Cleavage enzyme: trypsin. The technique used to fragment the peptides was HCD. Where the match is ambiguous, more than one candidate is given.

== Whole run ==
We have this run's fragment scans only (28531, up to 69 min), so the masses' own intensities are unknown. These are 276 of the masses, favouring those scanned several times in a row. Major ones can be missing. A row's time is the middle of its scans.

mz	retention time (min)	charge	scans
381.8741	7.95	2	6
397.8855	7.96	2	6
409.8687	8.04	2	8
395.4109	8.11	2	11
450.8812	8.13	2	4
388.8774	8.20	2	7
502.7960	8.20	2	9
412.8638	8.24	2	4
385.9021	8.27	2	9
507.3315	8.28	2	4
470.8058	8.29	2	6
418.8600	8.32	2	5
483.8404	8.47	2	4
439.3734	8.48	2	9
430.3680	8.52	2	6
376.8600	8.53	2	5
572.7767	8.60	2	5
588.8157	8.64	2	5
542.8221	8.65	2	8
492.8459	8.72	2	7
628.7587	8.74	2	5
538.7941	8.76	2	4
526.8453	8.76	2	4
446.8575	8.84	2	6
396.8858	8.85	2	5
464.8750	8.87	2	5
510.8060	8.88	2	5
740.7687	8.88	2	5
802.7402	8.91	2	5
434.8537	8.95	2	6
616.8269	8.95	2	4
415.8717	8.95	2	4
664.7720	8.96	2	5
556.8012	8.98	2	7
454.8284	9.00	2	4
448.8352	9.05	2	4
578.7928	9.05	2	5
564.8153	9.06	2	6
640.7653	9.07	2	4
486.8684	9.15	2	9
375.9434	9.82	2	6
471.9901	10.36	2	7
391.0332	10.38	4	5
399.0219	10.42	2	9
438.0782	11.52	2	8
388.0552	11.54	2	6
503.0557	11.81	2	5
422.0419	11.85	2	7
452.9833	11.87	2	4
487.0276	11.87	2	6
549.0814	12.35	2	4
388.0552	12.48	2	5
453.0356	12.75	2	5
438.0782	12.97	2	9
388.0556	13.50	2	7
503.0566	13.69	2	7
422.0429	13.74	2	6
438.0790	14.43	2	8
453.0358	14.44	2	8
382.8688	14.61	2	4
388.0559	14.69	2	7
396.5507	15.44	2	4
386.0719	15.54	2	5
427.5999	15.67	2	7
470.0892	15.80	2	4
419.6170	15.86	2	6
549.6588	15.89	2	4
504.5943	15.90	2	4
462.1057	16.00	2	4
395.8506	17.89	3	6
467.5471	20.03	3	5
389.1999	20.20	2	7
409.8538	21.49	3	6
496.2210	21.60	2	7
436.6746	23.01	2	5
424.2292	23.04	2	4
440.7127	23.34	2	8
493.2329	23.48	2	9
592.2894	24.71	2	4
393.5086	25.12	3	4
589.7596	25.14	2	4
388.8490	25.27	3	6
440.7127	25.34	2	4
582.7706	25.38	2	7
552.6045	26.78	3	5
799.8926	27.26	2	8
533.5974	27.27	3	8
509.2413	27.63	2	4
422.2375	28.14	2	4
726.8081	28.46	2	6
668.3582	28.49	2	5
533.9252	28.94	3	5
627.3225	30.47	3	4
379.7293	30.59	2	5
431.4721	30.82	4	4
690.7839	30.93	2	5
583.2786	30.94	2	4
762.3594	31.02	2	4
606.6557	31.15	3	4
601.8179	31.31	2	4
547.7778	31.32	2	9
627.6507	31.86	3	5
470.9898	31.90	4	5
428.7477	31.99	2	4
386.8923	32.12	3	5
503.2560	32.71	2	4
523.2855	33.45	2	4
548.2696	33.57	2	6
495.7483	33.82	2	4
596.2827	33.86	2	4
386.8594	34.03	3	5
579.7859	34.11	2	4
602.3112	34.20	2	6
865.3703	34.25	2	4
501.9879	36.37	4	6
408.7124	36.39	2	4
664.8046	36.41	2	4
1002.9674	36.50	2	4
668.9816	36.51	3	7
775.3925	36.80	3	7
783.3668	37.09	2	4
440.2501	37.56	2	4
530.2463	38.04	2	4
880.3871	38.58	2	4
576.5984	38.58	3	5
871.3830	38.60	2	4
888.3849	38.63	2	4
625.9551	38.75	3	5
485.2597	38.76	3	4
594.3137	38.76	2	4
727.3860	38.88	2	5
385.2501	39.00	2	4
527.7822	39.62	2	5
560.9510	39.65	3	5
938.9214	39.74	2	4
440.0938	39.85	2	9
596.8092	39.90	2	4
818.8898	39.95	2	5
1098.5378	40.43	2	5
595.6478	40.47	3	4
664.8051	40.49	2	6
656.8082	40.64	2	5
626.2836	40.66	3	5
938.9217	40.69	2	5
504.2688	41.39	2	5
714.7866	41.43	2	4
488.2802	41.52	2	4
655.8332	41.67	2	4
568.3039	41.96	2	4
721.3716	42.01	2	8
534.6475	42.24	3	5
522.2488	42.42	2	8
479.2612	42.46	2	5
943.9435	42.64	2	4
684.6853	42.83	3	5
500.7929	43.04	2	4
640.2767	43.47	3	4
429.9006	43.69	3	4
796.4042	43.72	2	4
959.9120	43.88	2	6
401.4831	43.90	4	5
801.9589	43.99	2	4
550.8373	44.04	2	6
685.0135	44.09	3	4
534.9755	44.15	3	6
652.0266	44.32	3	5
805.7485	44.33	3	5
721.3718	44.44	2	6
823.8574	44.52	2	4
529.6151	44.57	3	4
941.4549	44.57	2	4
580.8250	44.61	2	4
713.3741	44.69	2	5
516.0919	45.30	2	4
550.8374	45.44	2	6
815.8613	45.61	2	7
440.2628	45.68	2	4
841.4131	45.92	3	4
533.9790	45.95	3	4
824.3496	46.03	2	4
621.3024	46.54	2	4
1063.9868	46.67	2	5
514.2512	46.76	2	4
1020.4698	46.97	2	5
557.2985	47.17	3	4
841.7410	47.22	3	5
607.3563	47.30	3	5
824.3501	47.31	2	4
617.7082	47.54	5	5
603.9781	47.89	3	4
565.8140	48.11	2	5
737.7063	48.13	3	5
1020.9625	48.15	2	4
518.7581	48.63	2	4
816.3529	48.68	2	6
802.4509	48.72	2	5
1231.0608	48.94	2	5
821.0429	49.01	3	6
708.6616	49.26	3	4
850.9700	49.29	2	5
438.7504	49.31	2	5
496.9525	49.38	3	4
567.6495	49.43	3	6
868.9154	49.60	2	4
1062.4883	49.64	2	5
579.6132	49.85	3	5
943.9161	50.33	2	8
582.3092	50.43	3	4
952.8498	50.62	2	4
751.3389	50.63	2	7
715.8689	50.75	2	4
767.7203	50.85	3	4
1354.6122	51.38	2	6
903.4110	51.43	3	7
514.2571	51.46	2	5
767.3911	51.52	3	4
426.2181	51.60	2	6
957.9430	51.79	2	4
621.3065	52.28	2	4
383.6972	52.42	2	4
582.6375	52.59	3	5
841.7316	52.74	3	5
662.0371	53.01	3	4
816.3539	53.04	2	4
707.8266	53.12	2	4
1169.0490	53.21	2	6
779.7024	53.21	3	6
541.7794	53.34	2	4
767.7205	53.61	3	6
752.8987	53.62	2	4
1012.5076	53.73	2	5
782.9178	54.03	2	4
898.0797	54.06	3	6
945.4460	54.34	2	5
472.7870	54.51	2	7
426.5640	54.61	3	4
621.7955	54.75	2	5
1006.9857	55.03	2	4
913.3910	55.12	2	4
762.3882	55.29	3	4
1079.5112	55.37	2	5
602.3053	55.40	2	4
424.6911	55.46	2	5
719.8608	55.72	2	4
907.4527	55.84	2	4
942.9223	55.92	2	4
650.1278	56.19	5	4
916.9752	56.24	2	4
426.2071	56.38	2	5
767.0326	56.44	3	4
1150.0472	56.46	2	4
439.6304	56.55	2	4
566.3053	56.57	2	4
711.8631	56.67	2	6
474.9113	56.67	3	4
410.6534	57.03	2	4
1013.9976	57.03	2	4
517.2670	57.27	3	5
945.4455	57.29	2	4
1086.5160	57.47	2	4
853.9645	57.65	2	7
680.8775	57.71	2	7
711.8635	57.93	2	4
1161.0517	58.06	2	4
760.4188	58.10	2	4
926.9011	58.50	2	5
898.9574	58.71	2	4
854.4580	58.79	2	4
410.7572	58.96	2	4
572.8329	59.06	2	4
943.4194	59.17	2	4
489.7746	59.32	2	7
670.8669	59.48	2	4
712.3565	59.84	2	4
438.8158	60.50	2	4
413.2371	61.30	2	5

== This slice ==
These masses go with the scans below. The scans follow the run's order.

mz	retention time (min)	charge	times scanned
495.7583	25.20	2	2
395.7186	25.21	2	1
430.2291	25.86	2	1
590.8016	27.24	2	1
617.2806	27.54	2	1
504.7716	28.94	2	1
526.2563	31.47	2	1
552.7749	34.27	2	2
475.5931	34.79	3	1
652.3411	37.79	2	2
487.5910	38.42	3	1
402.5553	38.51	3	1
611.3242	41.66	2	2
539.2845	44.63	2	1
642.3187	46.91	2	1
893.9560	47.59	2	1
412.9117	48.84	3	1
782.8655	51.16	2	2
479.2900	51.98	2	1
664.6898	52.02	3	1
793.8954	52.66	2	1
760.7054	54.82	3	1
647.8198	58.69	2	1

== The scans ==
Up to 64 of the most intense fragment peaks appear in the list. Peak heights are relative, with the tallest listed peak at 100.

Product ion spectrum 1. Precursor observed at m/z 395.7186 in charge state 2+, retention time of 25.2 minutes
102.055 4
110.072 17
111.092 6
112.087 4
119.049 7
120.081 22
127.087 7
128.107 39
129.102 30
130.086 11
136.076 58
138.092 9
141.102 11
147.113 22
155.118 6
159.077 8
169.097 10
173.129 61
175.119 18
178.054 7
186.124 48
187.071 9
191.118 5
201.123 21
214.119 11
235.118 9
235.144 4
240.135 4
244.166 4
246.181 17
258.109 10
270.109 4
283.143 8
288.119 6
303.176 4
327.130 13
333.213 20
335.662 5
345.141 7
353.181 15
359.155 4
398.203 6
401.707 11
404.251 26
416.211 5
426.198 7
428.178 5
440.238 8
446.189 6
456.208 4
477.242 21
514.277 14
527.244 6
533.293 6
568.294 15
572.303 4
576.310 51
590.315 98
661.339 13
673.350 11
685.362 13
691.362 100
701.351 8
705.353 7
Suggested sequence: VTGEASVK
Confidence: 99%
Explained peaks:
- y1, 147.113
- y2, 246.181
- y3, 333.213
- y4, 404.251
- y5, 533.293
- y6, 590.315
- y7, 691.362
- b2, 201.123
- y1-H2O, 129.102
- y1-NH3, 130.086
- y6-H2O, 572.303
- y7-H2O, 673.350
- b3-H2O, 240.135
- b6-H2O, 527.244
- a2, 173.129
- GEA internal, 258.109
- TGE-H2O internal, 270.109
- TGE internal, 288.119
- GEAS internal, 345.141
- TGEA internal, 359.155
- imm(E), 102.055

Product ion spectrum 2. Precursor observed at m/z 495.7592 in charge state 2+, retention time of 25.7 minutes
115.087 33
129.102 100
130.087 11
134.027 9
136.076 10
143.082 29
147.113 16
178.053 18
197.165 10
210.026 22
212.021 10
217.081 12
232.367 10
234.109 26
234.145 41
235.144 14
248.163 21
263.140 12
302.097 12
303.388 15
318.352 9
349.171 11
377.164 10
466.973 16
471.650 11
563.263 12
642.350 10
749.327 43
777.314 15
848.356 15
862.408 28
Suggested sequence: KIADDVDSK
Confidence: 99%
Explained peaks:
- y1, 147.113
- y2, 234.145
- y3, 349.171
- y5, 563.263
- y7, 749.327
- y8, 862.408
- b6, 642.350
- y1-H2O, 129.102
- y1-NH3, 130.087
- b5-H2O++, 263.140
- ADD internal, 302.097

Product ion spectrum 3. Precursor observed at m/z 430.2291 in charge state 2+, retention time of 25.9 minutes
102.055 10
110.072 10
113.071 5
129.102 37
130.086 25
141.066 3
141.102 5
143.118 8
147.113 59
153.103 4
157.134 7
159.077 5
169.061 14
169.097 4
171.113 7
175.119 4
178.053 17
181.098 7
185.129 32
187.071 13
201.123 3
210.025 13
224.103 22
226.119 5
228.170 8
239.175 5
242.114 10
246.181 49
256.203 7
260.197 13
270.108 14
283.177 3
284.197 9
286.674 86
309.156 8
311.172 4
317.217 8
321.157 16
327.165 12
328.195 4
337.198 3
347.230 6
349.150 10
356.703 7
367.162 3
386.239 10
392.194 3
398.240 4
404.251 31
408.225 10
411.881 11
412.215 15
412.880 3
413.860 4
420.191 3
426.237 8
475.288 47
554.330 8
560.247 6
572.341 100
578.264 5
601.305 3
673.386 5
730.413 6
Suggested sequence: EGTPAGTVK
Confidence: 99%
Explained peaks:
- y1, 147.113
- y2, 246.181
- y3, 347.230
- y4, 404.251
- y5, 475.288
- y6, 572.341
- y6++, 286.674
- y7, 673.386
- y7++, 337.198
- y8, 730.413
- b2, 187.071
- y1-H2O, 129.102
- y1-NH3, 130.086
- y2-H2O, 228.170
- y4-H2O, 386.239
- y6-H2O, 554.330
- y7-H2O++, 328.195
- y8-H2O++, 356.703
- b2-H2O, 169.061
- b3-H2O, 270.108
- b4-H2O, 367.162
- a1, 102.055
- a2, 159.077
- PA-CO internal, 141.102
- PA internal, 169.097
- TV internal, 201.123
- PAG internal, 226.119
- GTPA internal, 327.165
- PAGTV internal, 426.237

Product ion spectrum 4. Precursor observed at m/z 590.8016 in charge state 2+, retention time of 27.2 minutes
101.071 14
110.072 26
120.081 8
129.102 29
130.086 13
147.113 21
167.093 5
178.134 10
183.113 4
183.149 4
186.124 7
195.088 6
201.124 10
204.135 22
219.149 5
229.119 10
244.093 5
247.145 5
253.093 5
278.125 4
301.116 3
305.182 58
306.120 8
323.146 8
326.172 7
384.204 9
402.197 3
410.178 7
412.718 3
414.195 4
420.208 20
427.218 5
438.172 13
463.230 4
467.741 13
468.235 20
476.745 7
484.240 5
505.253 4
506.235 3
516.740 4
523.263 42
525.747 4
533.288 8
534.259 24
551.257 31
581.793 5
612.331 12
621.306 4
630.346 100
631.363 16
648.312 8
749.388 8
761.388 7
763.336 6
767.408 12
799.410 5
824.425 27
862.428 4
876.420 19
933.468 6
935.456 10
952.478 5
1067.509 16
Suggested sequence: IDQGHPIDTGK
Confidence: 99%
Explained peaks:
- y1, 147.113
- y2, 204.135
- y3, 305.182
- y4, 420.208
- y5, 533.288
- y6, 630.346
- y7, 767.408
- y7++, 384.204
- y8, 824.425
- y8++, 412.718
- y9, 952.478
- y9++, 476.745
- y10, 1067.509
- y10++, 534.259
- b2, 229.119
- b4, 414.195
- b5, 551.257
- b6, 648.312
- b7, 761.388
- b8, 876.420
- y1-H2O, 129.102
- y1-NH3, 130.086
- y2-H2O, 186.124
- y4-H2O, 402.197
- y6-H2O, 612.331
- y7-H2O, 749.388
- y9-NH3, 935.456
- y9-H2O++, 467.741
- y9-NH3++, 468.235
- y10-NH3++, 525.747
- a2, 201.124
- a5, 523.263
- p-H2O++, 581.793
- GH-CO internal, 167.093
- GH internal, 195.088
- DQ internal, 244.093
- DQG internal, 301.116
- QGH internal, 323.146
- PID internal, 326.172
- PIDT internal, 427.218
- DQGH internal, 438.172
- HPID internal, 463.230
- PIDTG internal, 484.240
- imm(Q), 101.071
- imm(H), 110.072

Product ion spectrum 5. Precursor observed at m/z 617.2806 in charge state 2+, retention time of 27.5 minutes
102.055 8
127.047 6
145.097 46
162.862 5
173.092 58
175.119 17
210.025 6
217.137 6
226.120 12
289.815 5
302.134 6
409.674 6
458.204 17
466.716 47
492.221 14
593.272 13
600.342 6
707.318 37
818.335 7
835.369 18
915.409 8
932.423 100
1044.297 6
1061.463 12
Suggested sequence: TAEPQNTGMER
Confidence: 99%
Explained peaks:
- y1, 175.119
- y4, 492.221
- y5, 593.272
- y6, 707.318
- y7, 835.369
- y8, 932.423
- y8++, 466.716
- y9, 1061.463
- b2, 173.092
- b3, 302.134
- y7-NH3, 818.335
- y7-NH3++, 409.674
- y8-NH3, 915.409
- y8-NH3++, 458.204
- a2, 145.097
- PQ internal, 226.120
- imm(E), 102.055

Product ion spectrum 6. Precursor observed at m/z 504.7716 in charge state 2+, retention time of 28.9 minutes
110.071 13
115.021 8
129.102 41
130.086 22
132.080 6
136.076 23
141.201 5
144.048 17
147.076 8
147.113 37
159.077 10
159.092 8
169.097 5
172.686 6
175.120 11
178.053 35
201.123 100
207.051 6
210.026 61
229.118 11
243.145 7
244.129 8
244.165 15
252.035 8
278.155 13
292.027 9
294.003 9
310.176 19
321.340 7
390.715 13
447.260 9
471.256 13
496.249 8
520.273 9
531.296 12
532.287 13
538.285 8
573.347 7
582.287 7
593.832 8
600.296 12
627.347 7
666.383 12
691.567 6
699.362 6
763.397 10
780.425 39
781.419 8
Suggested sequence: DINKEVYK
Confidence: 90%
Alternative assignments: DLNKEVYK (10%)
These differ only by I and L, which have the same mass.
Explained peaks, assuming the first:
- y1, 147.113
- y2, 310.176
- y4, 538.285
- y5, 666.383
- y6, 780.425
- y6++, 390.715
- y7++, 447.260
- b2, 229.118
- b4, 471.256
- b5, 600.296
- b6, 699.362
- y1-H2O, 129.102
- y1-NH3, 130.086
- y4-H2O, 520.273
- y6-NH3, 763.397
- b5-H2O, 582.287
- a2, 201.123
- NK internal, 243.145
- imm(Y), 136.076

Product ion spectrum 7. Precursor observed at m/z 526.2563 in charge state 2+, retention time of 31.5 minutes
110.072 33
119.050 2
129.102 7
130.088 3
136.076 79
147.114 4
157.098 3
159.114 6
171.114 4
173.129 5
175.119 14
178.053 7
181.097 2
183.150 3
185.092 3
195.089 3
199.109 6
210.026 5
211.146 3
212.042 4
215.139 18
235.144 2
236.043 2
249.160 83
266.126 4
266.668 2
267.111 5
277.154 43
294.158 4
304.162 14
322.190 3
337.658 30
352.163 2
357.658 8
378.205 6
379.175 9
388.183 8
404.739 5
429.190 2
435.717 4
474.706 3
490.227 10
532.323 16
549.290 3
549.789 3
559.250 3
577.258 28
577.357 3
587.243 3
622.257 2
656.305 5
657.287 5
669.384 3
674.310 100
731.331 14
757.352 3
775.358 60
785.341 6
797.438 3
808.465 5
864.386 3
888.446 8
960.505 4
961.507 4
Suggested sequence: YLTPSGEER
Confidence: 99%
Explained peaks:
- y1, 175.119
- y2, 304.162
- y4, 490.227
- y5, 577.258
- y6, 674.310
- y6++, 337.658
- y7, 775.358
- y7++, 388.183
- y8, 888.446
- b2, 277.154
- b3, 378.205
- y5-H2O, 559.250
- y6-H2O, 656.305
- y6-NH3, 657.287
- y7-H2O, 757.352
- y7-H2O++, 379.175
- y8-H2O++, 435.717
- a2, 249.160
- PS-CO internal, 157.098
- TP-CO internal, 171.114
- TP-H2O internal, 181.097
- PS internal, 185.092
- TP internal, 199.109
- LT internal, 215.139
- imm(Y), 136.076

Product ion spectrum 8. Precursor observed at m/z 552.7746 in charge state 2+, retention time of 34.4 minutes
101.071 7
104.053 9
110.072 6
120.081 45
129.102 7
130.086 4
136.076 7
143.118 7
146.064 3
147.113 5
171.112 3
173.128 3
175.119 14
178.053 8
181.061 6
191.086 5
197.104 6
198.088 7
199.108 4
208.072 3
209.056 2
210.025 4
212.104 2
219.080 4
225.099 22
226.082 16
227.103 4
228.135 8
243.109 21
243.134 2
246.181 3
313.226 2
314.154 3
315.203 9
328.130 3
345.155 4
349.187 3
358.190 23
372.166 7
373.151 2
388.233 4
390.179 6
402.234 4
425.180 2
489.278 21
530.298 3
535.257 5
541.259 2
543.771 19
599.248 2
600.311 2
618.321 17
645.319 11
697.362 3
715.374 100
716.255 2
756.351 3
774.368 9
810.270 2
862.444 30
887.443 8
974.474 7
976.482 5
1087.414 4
Suggested sequence: QNFPETNVR
Confidence: 99%
Explained peaks:
- y1, 175.119
- y3, 388.233
- y4, 489.278
- y5, 618.321
- y6, 715.374
- y6++, 358.190
- y7, 862.444
- y8, 976.482
- b2, 243.109
- b3, 390.179
- y5-H2O, 600.311
- y6-H2O, 697.362
- y6-H2O++, 349.187
- b2-H2O, 225.099
- b2-NH3, 226.082
- b3-H2O, 372.166
- b3-NH3, 373.151
- b5-NH3, 599.248
- a1, 101.071
- p-H2O++, 543.771
- PE-CO internal, 199.108
- PE internal, 227.103
- PETNV internal, 541.259
- imm(F), 120.081

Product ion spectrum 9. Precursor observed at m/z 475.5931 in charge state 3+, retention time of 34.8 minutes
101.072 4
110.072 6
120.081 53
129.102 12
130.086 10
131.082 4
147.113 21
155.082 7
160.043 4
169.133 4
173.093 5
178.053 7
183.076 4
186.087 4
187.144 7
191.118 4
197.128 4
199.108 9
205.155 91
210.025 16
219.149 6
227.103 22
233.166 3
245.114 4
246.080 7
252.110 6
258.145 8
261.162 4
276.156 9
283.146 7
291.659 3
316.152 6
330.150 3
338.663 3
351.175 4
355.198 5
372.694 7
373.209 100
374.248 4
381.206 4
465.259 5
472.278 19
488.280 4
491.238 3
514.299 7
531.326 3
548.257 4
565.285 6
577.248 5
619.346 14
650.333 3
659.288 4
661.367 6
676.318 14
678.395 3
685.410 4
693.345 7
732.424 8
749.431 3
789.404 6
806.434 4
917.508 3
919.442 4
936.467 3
Suggested sequence: VNHR[Deamidated]GQLFVPEK
Confidence: 90%
Explained peaks:
- y1, 147.113
- y2, 276.156
- y3, 373.209
- y4, 472.278
- y5, 619.346
- y6, 732.424
- y8, 917.508
- b3, 351.175
- b5, 565.285
- b5++, 283.146
- b6, 693.345
- b7, 806.434
- y1-H2O, 129.102
- y1-NH3, 130.086
- y2-H2O, 258.145
- y3-H2O, 355.198
- b4-NH3, 491.238
- b5-NH3, 548.257
- b6-NH3, 676.318
- b6-NH3++, 338.663
- b7-NH3, 789.404
- b8-NH3, 936.467
- VP-CO internal, 169.133
- GQ internal, 186.087
- VP internal, 197.128
- PE-CO internal, 199.108
- PE internal, 227.103
- LF-CO internal, 233.166
- NH internal, 252.110
- LF internal, 261.162
- imm(Q), 101.072
- imm(H), 110.072
- imm(F), 120.081

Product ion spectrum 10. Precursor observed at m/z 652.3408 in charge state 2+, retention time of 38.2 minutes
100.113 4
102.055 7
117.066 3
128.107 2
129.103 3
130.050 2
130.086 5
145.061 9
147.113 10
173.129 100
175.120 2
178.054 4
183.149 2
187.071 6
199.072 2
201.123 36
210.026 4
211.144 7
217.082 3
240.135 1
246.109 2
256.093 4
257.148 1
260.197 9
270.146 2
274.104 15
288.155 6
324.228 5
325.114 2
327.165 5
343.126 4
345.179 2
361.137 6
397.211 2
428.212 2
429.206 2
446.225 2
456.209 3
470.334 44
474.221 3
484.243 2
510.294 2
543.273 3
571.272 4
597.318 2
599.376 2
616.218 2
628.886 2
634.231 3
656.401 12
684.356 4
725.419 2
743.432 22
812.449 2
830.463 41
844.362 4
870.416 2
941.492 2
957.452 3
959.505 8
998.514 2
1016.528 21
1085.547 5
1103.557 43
Suggested sequence: SLSGESSGEPLIK
Confidence: 99%
Explained peaks:
- y1, 147.113
- y2, 260.197
- y4, 470.334
- y5, 599.376
- y6, 656.401
- y7, 743.432
- y8, 830.463
- y9, 959.505
- y10, 1016.528
- y11, 1103.557
- b2, 201.123
- b3, 288.155
- b4, 345.179
- b5, 474.221
- y1-H2O, 129.103
- y1-NH3, 130.086
- y7-H2O, 725.419
- y8-H2O, 812.449
- y9-H2O, 941.492
- y10-H2O, 998.514
- y11-H2O, 1085.547
- y11-H2O++, 543.273
- b3-H2O, 270.146
- b4-H2O, 327.165
- b5-H2O, 456.209
- a2, 173.129
- a5, 446.225
- SG-CO internal, 117.066
- SG internal, 145.061
- PL-CO internal, 183.149
- GE internal, 187.071
- ES-H2O internal, 199.072
- PL internal, 211.144
- ES internal, 217.082
- SGE-H2O internal, 256.093
- SGE internal, 274.104
- PLI internal, 324.228
- SGES internal, 361.137
- GEPL internal, 397.211
- imm(E), 102.055

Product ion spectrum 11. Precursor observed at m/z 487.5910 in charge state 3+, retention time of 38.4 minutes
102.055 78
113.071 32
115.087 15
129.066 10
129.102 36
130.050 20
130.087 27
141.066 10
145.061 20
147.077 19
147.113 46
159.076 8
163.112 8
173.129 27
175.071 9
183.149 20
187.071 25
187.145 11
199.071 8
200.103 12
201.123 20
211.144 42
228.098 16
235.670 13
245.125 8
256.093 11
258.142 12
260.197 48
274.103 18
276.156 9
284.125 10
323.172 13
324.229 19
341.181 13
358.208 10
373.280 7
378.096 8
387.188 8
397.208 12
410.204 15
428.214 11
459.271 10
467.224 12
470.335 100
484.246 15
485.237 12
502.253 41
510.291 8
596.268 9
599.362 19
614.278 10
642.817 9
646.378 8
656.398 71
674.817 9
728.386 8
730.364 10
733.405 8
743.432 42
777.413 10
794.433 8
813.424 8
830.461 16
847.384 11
Compared with scan 10, this peptide measures about 157.08 Da heavier. The peaks in common include scan 10's y1, y2, y4, y6, y7 and y8. Moved by the same mass: scan 10's b2 to 358.208 (b3 here).
Suggested sequence: R[Deamidated]SLSGESSGEPLIK
Confidence: 90%
Explained peaks:
- y1, 147.113
- y2, 260.197
- y3, 373.280
- y3++, 187.145
- y4, 470.335
- y4++, 235.670
- y6, 656.398
- y7, 743.432
- y8, 830.461
- b2, 245.125
- b3, 358.208
- y1-H2O, 129.102
- y1-NH3, 130.087
- b2-NH3, 228.098
- b3-NH3, 341.181
- b4-NH3, 428.214
- b5-H2O, 484.246
- b5-NH3, 485.237
- b6-NH3, 614.278
- SG internal, 145.061
- SS-CO internal, 147.077
- GE-CO internal, 159.076
- SL-CO internal, 173.129
- SS internal, 175.071
- PL-CO internal, 183.149
- GE internal, 187.071
- SL internal, 201.123
- PL internal, 211.144
- SGE-H2O internal, 256.093
- LSG internal, 258.142
- SGE internal, 274.103
- GEP internal, 284.125
- PLI internal, 324.229
- LSGE internal, 387.188
- GEPL internal, 397.208
- imm(E), 102.055

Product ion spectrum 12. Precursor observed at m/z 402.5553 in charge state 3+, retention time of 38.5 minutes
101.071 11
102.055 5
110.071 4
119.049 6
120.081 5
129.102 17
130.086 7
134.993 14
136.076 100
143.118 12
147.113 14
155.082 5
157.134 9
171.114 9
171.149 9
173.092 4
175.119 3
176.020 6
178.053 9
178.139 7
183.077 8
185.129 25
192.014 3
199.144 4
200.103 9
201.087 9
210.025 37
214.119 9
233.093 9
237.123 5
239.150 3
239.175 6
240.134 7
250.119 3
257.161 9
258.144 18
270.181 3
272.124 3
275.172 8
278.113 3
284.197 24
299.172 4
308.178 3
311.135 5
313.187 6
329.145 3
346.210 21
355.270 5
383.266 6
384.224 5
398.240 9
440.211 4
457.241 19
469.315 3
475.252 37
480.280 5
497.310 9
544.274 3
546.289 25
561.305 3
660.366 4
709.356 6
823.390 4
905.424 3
Suggested sequence: IAVVNYAEAQK
Confidence: 99%
Explained peaks:
- y1, 147.113
- y2, 275.172
- y3, 346.210
- y4, 475.252
- y5, 546.289
- y6, 709.356
- y7, 823.390
- b2, 185.129
- b3, 284.197
- b4, 383.266
- b5, 497.310
- b6, 660.366
- y1-H2O, 129.102
- y1-NH3, 130.086
- y2-H2O, 257.161
- y2-NH3, 258.144
- y4-H2O, 457.241
- b5-NH3, 480.280
- a2, 157.134
- a4, 355.270
- a5, 469.315
- AV-CO internal, 143.118
- AV internal, 171.114
- VV-CO internal, 171.149
- AE-CO internal, 173.092
- AE-H2O internal, 183.077
- VV internal, 199.144
- AQ internal, 200.103
- AE internal, 201.087
- VN internal, 214.119
- NY-CO internal, 250.119
- AVV internal, 270.181
- AEA internal, 272.124
- NY internal, 278.113
- EAQ-H2O internal, 311.135
- VVN internal, 313.187
- EAQ internal, 329.145
- AVVN internal, 384.224
- imm(Q), 101.071
- imm(E), 102.055
- imm(Y), 136.076

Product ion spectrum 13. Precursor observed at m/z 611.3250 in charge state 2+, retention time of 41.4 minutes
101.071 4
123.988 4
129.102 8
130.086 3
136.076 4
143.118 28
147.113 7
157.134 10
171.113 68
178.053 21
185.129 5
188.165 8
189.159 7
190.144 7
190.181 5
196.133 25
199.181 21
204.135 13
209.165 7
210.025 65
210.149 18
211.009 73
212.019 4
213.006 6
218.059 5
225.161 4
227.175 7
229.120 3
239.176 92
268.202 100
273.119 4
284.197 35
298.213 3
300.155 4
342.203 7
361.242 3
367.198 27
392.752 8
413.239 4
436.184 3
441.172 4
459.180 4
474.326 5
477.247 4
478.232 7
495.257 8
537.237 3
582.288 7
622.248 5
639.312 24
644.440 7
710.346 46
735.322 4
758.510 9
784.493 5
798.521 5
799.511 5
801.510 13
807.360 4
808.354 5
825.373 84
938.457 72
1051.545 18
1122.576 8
Suggested sequence: VAILDAGSQYGK
Confidence: 99%
Explained peaks:
- y1, 147.113
- y2, 204.135
- y3, 367.198
- y4, 495.257
- y5, 582.288
- y6, 639.312
- y7, 710.346
- y8, 825.373
- y9, 938.457
- y10, 1051.545
- y11, 1122.576
- b2, 171.113
- b3, 284.197
- y1-H2O, 129.102
- y1-NH3, 130.086
- y4-H2O, 477.247
- y4-NH3, 478.232
- y8-H2O, 807.360
- y8-NH3, 808.354
- a2, 143.118
- AI-CO internal, 157.134
- AI internal, 185.129
- IL-CO internal, 199.181
- IL internal, 227.175
- LD internal, 229.120
- GSQ internal, 273.119
- AIL internal, 298.213
- LDA internal, 300.155
- ILD internal, 342.203
- AILD internal, 413.239
- GSQY internal, 436.184
- imm(Q), 101.071
- imm(Y), 136.076

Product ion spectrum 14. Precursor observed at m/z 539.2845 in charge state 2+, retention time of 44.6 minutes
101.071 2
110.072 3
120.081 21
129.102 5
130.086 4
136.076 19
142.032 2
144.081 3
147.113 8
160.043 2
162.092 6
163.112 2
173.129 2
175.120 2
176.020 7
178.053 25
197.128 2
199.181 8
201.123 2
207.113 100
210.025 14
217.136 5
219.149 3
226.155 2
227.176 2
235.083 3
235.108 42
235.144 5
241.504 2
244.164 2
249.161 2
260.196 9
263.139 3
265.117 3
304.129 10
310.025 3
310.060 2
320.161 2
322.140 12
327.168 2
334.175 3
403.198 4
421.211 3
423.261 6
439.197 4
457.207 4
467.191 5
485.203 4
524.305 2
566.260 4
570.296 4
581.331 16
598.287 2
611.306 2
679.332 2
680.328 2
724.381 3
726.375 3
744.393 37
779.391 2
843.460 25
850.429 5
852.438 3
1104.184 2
Suggested sequence: SFVYGTYIK
Confidence: 99%
Explained peaks:
- y1, 147.113
- y2, 260.196
- y3, 423.261
- y4, 524.305
- y5, 581.331
- y6, 744.393
- y7, 843.460
- b2, 235.108
- b3, 334.175
- y1-H2O, 129.102
- y1-NH3, 130.086
- y6-H2O, 726.375
- a2, 207.113
- VY-CO internal, 235.144
- VY internal, 263.139
- TY internal, 265.117
- YGT-H2O internal, 304.129
- VYG internal, 320.161
- YGT internal, 322.140
- VYGT internal, 421.211
- YGTY internal, 485.203
- imm(F), 120.081
- imm(Y), 136.076

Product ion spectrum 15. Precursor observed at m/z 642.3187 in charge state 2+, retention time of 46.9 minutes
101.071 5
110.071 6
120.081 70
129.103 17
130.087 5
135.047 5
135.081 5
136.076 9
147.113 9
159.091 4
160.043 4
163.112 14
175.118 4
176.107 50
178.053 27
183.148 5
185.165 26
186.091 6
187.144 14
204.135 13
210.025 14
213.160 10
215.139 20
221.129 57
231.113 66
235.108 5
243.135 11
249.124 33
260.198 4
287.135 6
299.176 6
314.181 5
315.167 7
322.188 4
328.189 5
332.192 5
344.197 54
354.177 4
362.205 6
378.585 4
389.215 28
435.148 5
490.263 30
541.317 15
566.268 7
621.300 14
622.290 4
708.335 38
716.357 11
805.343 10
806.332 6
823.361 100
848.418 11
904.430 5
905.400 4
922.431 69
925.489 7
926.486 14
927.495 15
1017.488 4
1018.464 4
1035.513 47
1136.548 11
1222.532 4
Suggested sequence: FTLVDSMTGQGK
Confidence: 99%
Explained peaks:
- y1, 147.113
- y2, 204.135
- y3, 332.192
- y4, 389.215
- y5, 490.263
- y6, 621.300
- y7, 708.335
- y8, 823.361
- y9, 922.431
- y10, 1035.513
- b2, 249.124
- b3, 362.205
- y1-H2O, 129.103
- y1-NH3, 130.087
- y3-H2O, 314.181
- y3-NH3, 315.167
- y8-H2O, 805.343
- y8-NH3, 806.332
- y9-NH3, 905.400
- b2-H2O, 231.113
- b3-H2O, 344.197
- a2, 221.129
- LV-CO internal, 185.165
- TL-CO internal, 187.144
- LV internal, 213.160
- TL internal, 215.139
- TGQ internal, 287.135
- LVD internal, 328.189
- imm(Q), 101.071
- imm(F), 120.081

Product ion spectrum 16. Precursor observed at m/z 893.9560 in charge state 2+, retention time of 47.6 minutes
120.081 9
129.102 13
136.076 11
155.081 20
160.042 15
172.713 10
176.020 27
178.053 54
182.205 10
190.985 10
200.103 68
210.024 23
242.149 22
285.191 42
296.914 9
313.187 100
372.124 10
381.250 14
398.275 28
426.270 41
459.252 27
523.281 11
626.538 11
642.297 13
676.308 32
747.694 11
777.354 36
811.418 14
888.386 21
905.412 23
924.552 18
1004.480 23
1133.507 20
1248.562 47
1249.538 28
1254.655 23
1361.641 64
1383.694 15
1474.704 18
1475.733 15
Suggested sequence: GAALILDEVQTGC[Carbamidomethyl]GPTGK
Confidence: 50%
Alternative assignments: GAALIIDEVQTGC[Carbamidomethyl]GPTGK (50%)
These differ only by I and L, which have the same mass.
Explained peaks, assuming the first:
- y5, 459.252
- y7, 676.308
- y8, 777.354
- y9, 905.412
- y10, 1004.480
- y12, 1248.562
- y13, 1361.641
- y14, 1474.704
- b3, 200.103
- b4, 313.187
- b5, 426.270
- y1-H2O, 129.102
- y9-NH3, 888.386
- a4, 285.191
- a5, 398.275
- GP internal, 155.081

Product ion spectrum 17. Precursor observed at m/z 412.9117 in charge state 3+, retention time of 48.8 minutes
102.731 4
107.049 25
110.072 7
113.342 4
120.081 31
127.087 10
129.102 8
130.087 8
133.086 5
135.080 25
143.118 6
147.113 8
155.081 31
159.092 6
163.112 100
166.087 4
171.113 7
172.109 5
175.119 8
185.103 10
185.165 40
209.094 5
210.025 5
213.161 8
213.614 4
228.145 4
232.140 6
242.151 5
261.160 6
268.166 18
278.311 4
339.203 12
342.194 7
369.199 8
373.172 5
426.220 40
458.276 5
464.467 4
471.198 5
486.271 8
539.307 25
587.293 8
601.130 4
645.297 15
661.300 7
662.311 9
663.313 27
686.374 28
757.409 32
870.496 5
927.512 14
Suggested sequence: VIPGLAFLGHGR
Confidence: 99%
Explained peaks:
- y1, 175.119
- y2, 232.140
- y3, 369.199
- y3++, 185.103
- y4, 426.220
- y4++, 213.614
- y5, 539.307
- y6, 686.374
- y7, 757.409
- y8, 870.496
- y9, 927.512
- y10+++, 342.194
- b2, 213.161
- a2, 185.165
- GLA internal, 242.151
- IPG internal, 268.166
- PGLA internal, 339.203
- PGLAF internal, 486.271
- imm(H), 110.072
- imm(F), 120.081

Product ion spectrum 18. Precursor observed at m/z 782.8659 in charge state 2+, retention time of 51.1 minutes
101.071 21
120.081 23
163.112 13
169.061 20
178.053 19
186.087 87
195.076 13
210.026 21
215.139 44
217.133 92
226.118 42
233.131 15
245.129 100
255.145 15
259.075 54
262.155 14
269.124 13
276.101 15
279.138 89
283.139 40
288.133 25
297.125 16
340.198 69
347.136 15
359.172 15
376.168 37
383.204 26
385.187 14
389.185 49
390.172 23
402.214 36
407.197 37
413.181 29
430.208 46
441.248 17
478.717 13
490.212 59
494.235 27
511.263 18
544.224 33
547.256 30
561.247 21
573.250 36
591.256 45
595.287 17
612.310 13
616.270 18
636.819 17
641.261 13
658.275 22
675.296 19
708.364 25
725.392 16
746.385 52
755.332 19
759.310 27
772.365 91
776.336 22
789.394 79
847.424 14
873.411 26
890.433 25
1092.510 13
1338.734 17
Suggested sequence: ANPFMNTPQR[Deamidated]QM[Oxidation]L
Confidence: 90%
Explained peaks:
- y2, 279.138
- y3, 407.197
- y6, 789.394
- y7, 890.433
- b2, 186.087
- b3, 283.139
- b4, 430.208
- b5, 561.247
- b6, 675.296
- b7, 776.336
- y2-CH4SO, 215.139
- y3-H2O, 389.185
- y3-NH3, 390.172
- y4-NH3, 547.256
- y6-CH4SO, 725.392
- y6-NH3, 772.365
- y7-NH3, 873.411
- y8-NH3++, 494.235
- b2-NH3, 169.061
- b4-NH3, 413.181
- b5-NH3, 544.224
- b6-NH3, 658.275
- b7-NH3, 759.310
- a3, 255.145
- a4, 402.214
- PF-CO internal, 217.133
- PQ internal, 226.118
- PF internal, 245.129
- QM[Oxidation] internal, 276.101
- MNT internal, 347.136
- NPF internal, 359.172
- PFM internal, 376.168
- PQR[Deamidated] internal, 383.204
- NPFM internal, 490.212
- PQR[Deamidated]Q internal, 511.263
- PFMNT internal, 591.256
- imm(Q), 101.071
- imm(F), 120.081

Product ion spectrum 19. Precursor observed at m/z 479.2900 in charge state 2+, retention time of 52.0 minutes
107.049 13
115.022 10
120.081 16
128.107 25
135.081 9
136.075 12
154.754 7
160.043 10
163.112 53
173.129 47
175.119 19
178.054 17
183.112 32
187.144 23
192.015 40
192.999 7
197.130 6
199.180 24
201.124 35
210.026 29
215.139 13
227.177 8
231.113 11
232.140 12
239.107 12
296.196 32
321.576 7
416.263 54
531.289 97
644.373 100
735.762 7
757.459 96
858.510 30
Suggested sequence: VTLLDAIGR
Confidence: 99%
Explained peaks:
- y1, 175.119
- y2, 232.140
- y4, 416.263
- y5, 531.289
- y6, 644.373
- y7, 757.459
- y8, 858.510
- b2, 201.124
- b2-H2O, 183.112
- b3-H2O, 296.196
- a2, 173.129
- TL-CO internal, 187.144
- TL-H2O internal, 197.130
- LL-CO internal, 199.180
- TL internal, 215.139
- LL internal, 227.177

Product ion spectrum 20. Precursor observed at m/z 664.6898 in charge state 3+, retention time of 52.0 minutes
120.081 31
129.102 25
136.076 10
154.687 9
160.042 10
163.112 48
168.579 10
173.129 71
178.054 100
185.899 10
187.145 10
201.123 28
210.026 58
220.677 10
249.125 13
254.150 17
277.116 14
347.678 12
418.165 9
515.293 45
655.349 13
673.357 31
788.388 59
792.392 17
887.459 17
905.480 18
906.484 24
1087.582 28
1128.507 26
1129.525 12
Suggested sequence: DGINVGHVLLSVN[Deamidated]GTPVSGR
Confidence: 90%
Explained peaks:
- y5, 515.293
- y7, 673.357
- y8, 788.388
- y9, 887.459
- y11, 1087.582
- b8, 792.392
- b9, 905.480
- y7-H2O, 655.349

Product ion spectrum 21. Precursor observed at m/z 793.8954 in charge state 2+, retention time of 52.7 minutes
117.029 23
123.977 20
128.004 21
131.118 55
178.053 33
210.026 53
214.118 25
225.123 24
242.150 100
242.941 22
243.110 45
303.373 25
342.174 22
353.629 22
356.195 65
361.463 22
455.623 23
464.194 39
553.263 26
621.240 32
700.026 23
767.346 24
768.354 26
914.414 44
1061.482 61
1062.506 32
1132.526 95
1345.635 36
Suggested sequence: LQNVAFFTNEEFK
Confidence: 99%
Explained peaks:
- y6, 767.346
- y7, 914.414
- y8, 1061.482
- y9, 1132.526
- y11, 1345.635
- b2, 242.150
- b3, 356.195
- b2-NH3, 225.123
- NV internal, 214.118
- QNV internal, 342.174

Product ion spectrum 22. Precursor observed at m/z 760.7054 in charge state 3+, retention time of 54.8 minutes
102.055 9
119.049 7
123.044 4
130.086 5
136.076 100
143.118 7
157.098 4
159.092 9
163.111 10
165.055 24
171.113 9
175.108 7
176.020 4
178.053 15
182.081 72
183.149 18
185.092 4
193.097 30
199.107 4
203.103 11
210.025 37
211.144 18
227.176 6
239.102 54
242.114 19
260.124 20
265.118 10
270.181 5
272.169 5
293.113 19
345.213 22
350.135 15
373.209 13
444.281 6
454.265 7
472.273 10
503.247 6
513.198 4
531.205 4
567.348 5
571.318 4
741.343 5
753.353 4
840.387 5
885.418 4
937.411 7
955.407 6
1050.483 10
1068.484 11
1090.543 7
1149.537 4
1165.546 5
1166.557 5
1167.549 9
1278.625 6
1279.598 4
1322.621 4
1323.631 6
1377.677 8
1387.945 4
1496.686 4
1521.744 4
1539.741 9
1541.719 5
Suggested sequence: TTGIVLDSGDGVSHTVPIYEGY
Confidence: 90%
Explained peaks:
- y1, 182.081
- y2, 239.102
- y4, 531.205
- y6, 741.343
- y10, 1165.546
- b2, 203.103
- b3, 260.124
- b4, 373.209
- b5, 472.273
- b16, 1539.741
- y3-H2O, 350.135
- y4-H2O, 513.198
- b2-H2O, 185.092
- b3-H2O, 242.114
- b5-H2O, 454.265
- b6-H2O, 567.348
- b16-H2O, 1521.744
- a2, 175.108
- a4, 345.213
- a5, 444.281
- GI-CO internal, 143.118
- GV internal, 157.098
- GI internal, 171.113
- PI-CO internal, 183.149
- PI internal, 211.144
- YE-CO internal, 265.118
- GIV internal, 270.181
- YE internal, 293.113
- PIYE internal, 503.247
- imm(E), 102.055
- imm(Y), 136.076
- y10 M+1, 1166.557

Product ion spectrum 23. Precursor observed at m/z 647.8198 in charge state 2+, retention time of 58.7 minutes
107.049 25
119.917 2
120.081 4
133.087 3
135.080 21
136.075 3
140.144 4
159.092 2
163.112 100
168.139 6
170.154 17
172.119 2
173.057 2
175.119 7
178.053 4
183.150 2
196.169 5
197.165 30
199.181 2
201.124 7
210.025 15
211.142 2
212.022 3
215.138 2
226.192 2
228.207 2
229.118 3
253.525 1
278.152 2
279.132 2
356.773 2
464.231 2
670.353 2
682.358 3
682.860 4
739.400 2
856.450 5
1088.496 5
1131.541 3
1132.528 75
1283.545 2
Suggested sequence: none found

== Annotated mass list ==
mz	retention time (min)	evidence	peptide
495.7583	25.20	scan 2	KIADDVDSK
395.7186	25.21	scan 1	VTGEASVK
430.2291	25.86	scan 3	EGTPAGTVK
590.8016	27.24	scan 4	IDQGHPIDTGK
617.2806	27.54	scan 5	TAEPQNTGMER
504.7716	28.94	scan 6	DINKEVYK
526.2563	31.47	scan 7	YLTPSGEER
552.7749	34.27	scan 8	QNFPETNVR
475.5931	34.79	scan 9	VNHR[Deamidated]GQLFVPEK
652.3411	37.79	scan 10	SLSGESSGEPLIK
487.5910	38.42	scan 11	R[Deamidated]SLSGESSGEPLIK
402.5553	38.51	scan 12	IAVVNYAEAQK
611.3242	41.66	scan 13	VAILDAGSQYGK
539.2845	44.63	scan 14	SFVYGTYIK
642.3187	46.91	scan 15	FTLVDSMTGQGK
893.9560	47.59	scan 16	GAALILDEVQTGC[Carbamidomethyl]GPTGK (I or L uncertain)
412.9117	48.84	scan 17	VIPGLAFLGHGR
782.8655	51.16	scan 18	ANPFMNTPQR[Deamidated]QM[Oxidation]L
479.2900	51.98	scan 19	VTLLDAIGR
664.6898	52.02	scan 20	DGINVGHVLLSVN[Deamidated]GTPVSGR
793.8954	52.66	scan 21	LQNVAFFTNEEFK
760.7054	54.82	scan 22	TTGIVLDSGDGVSHTVPIYEGY
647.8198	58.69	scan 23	not assigned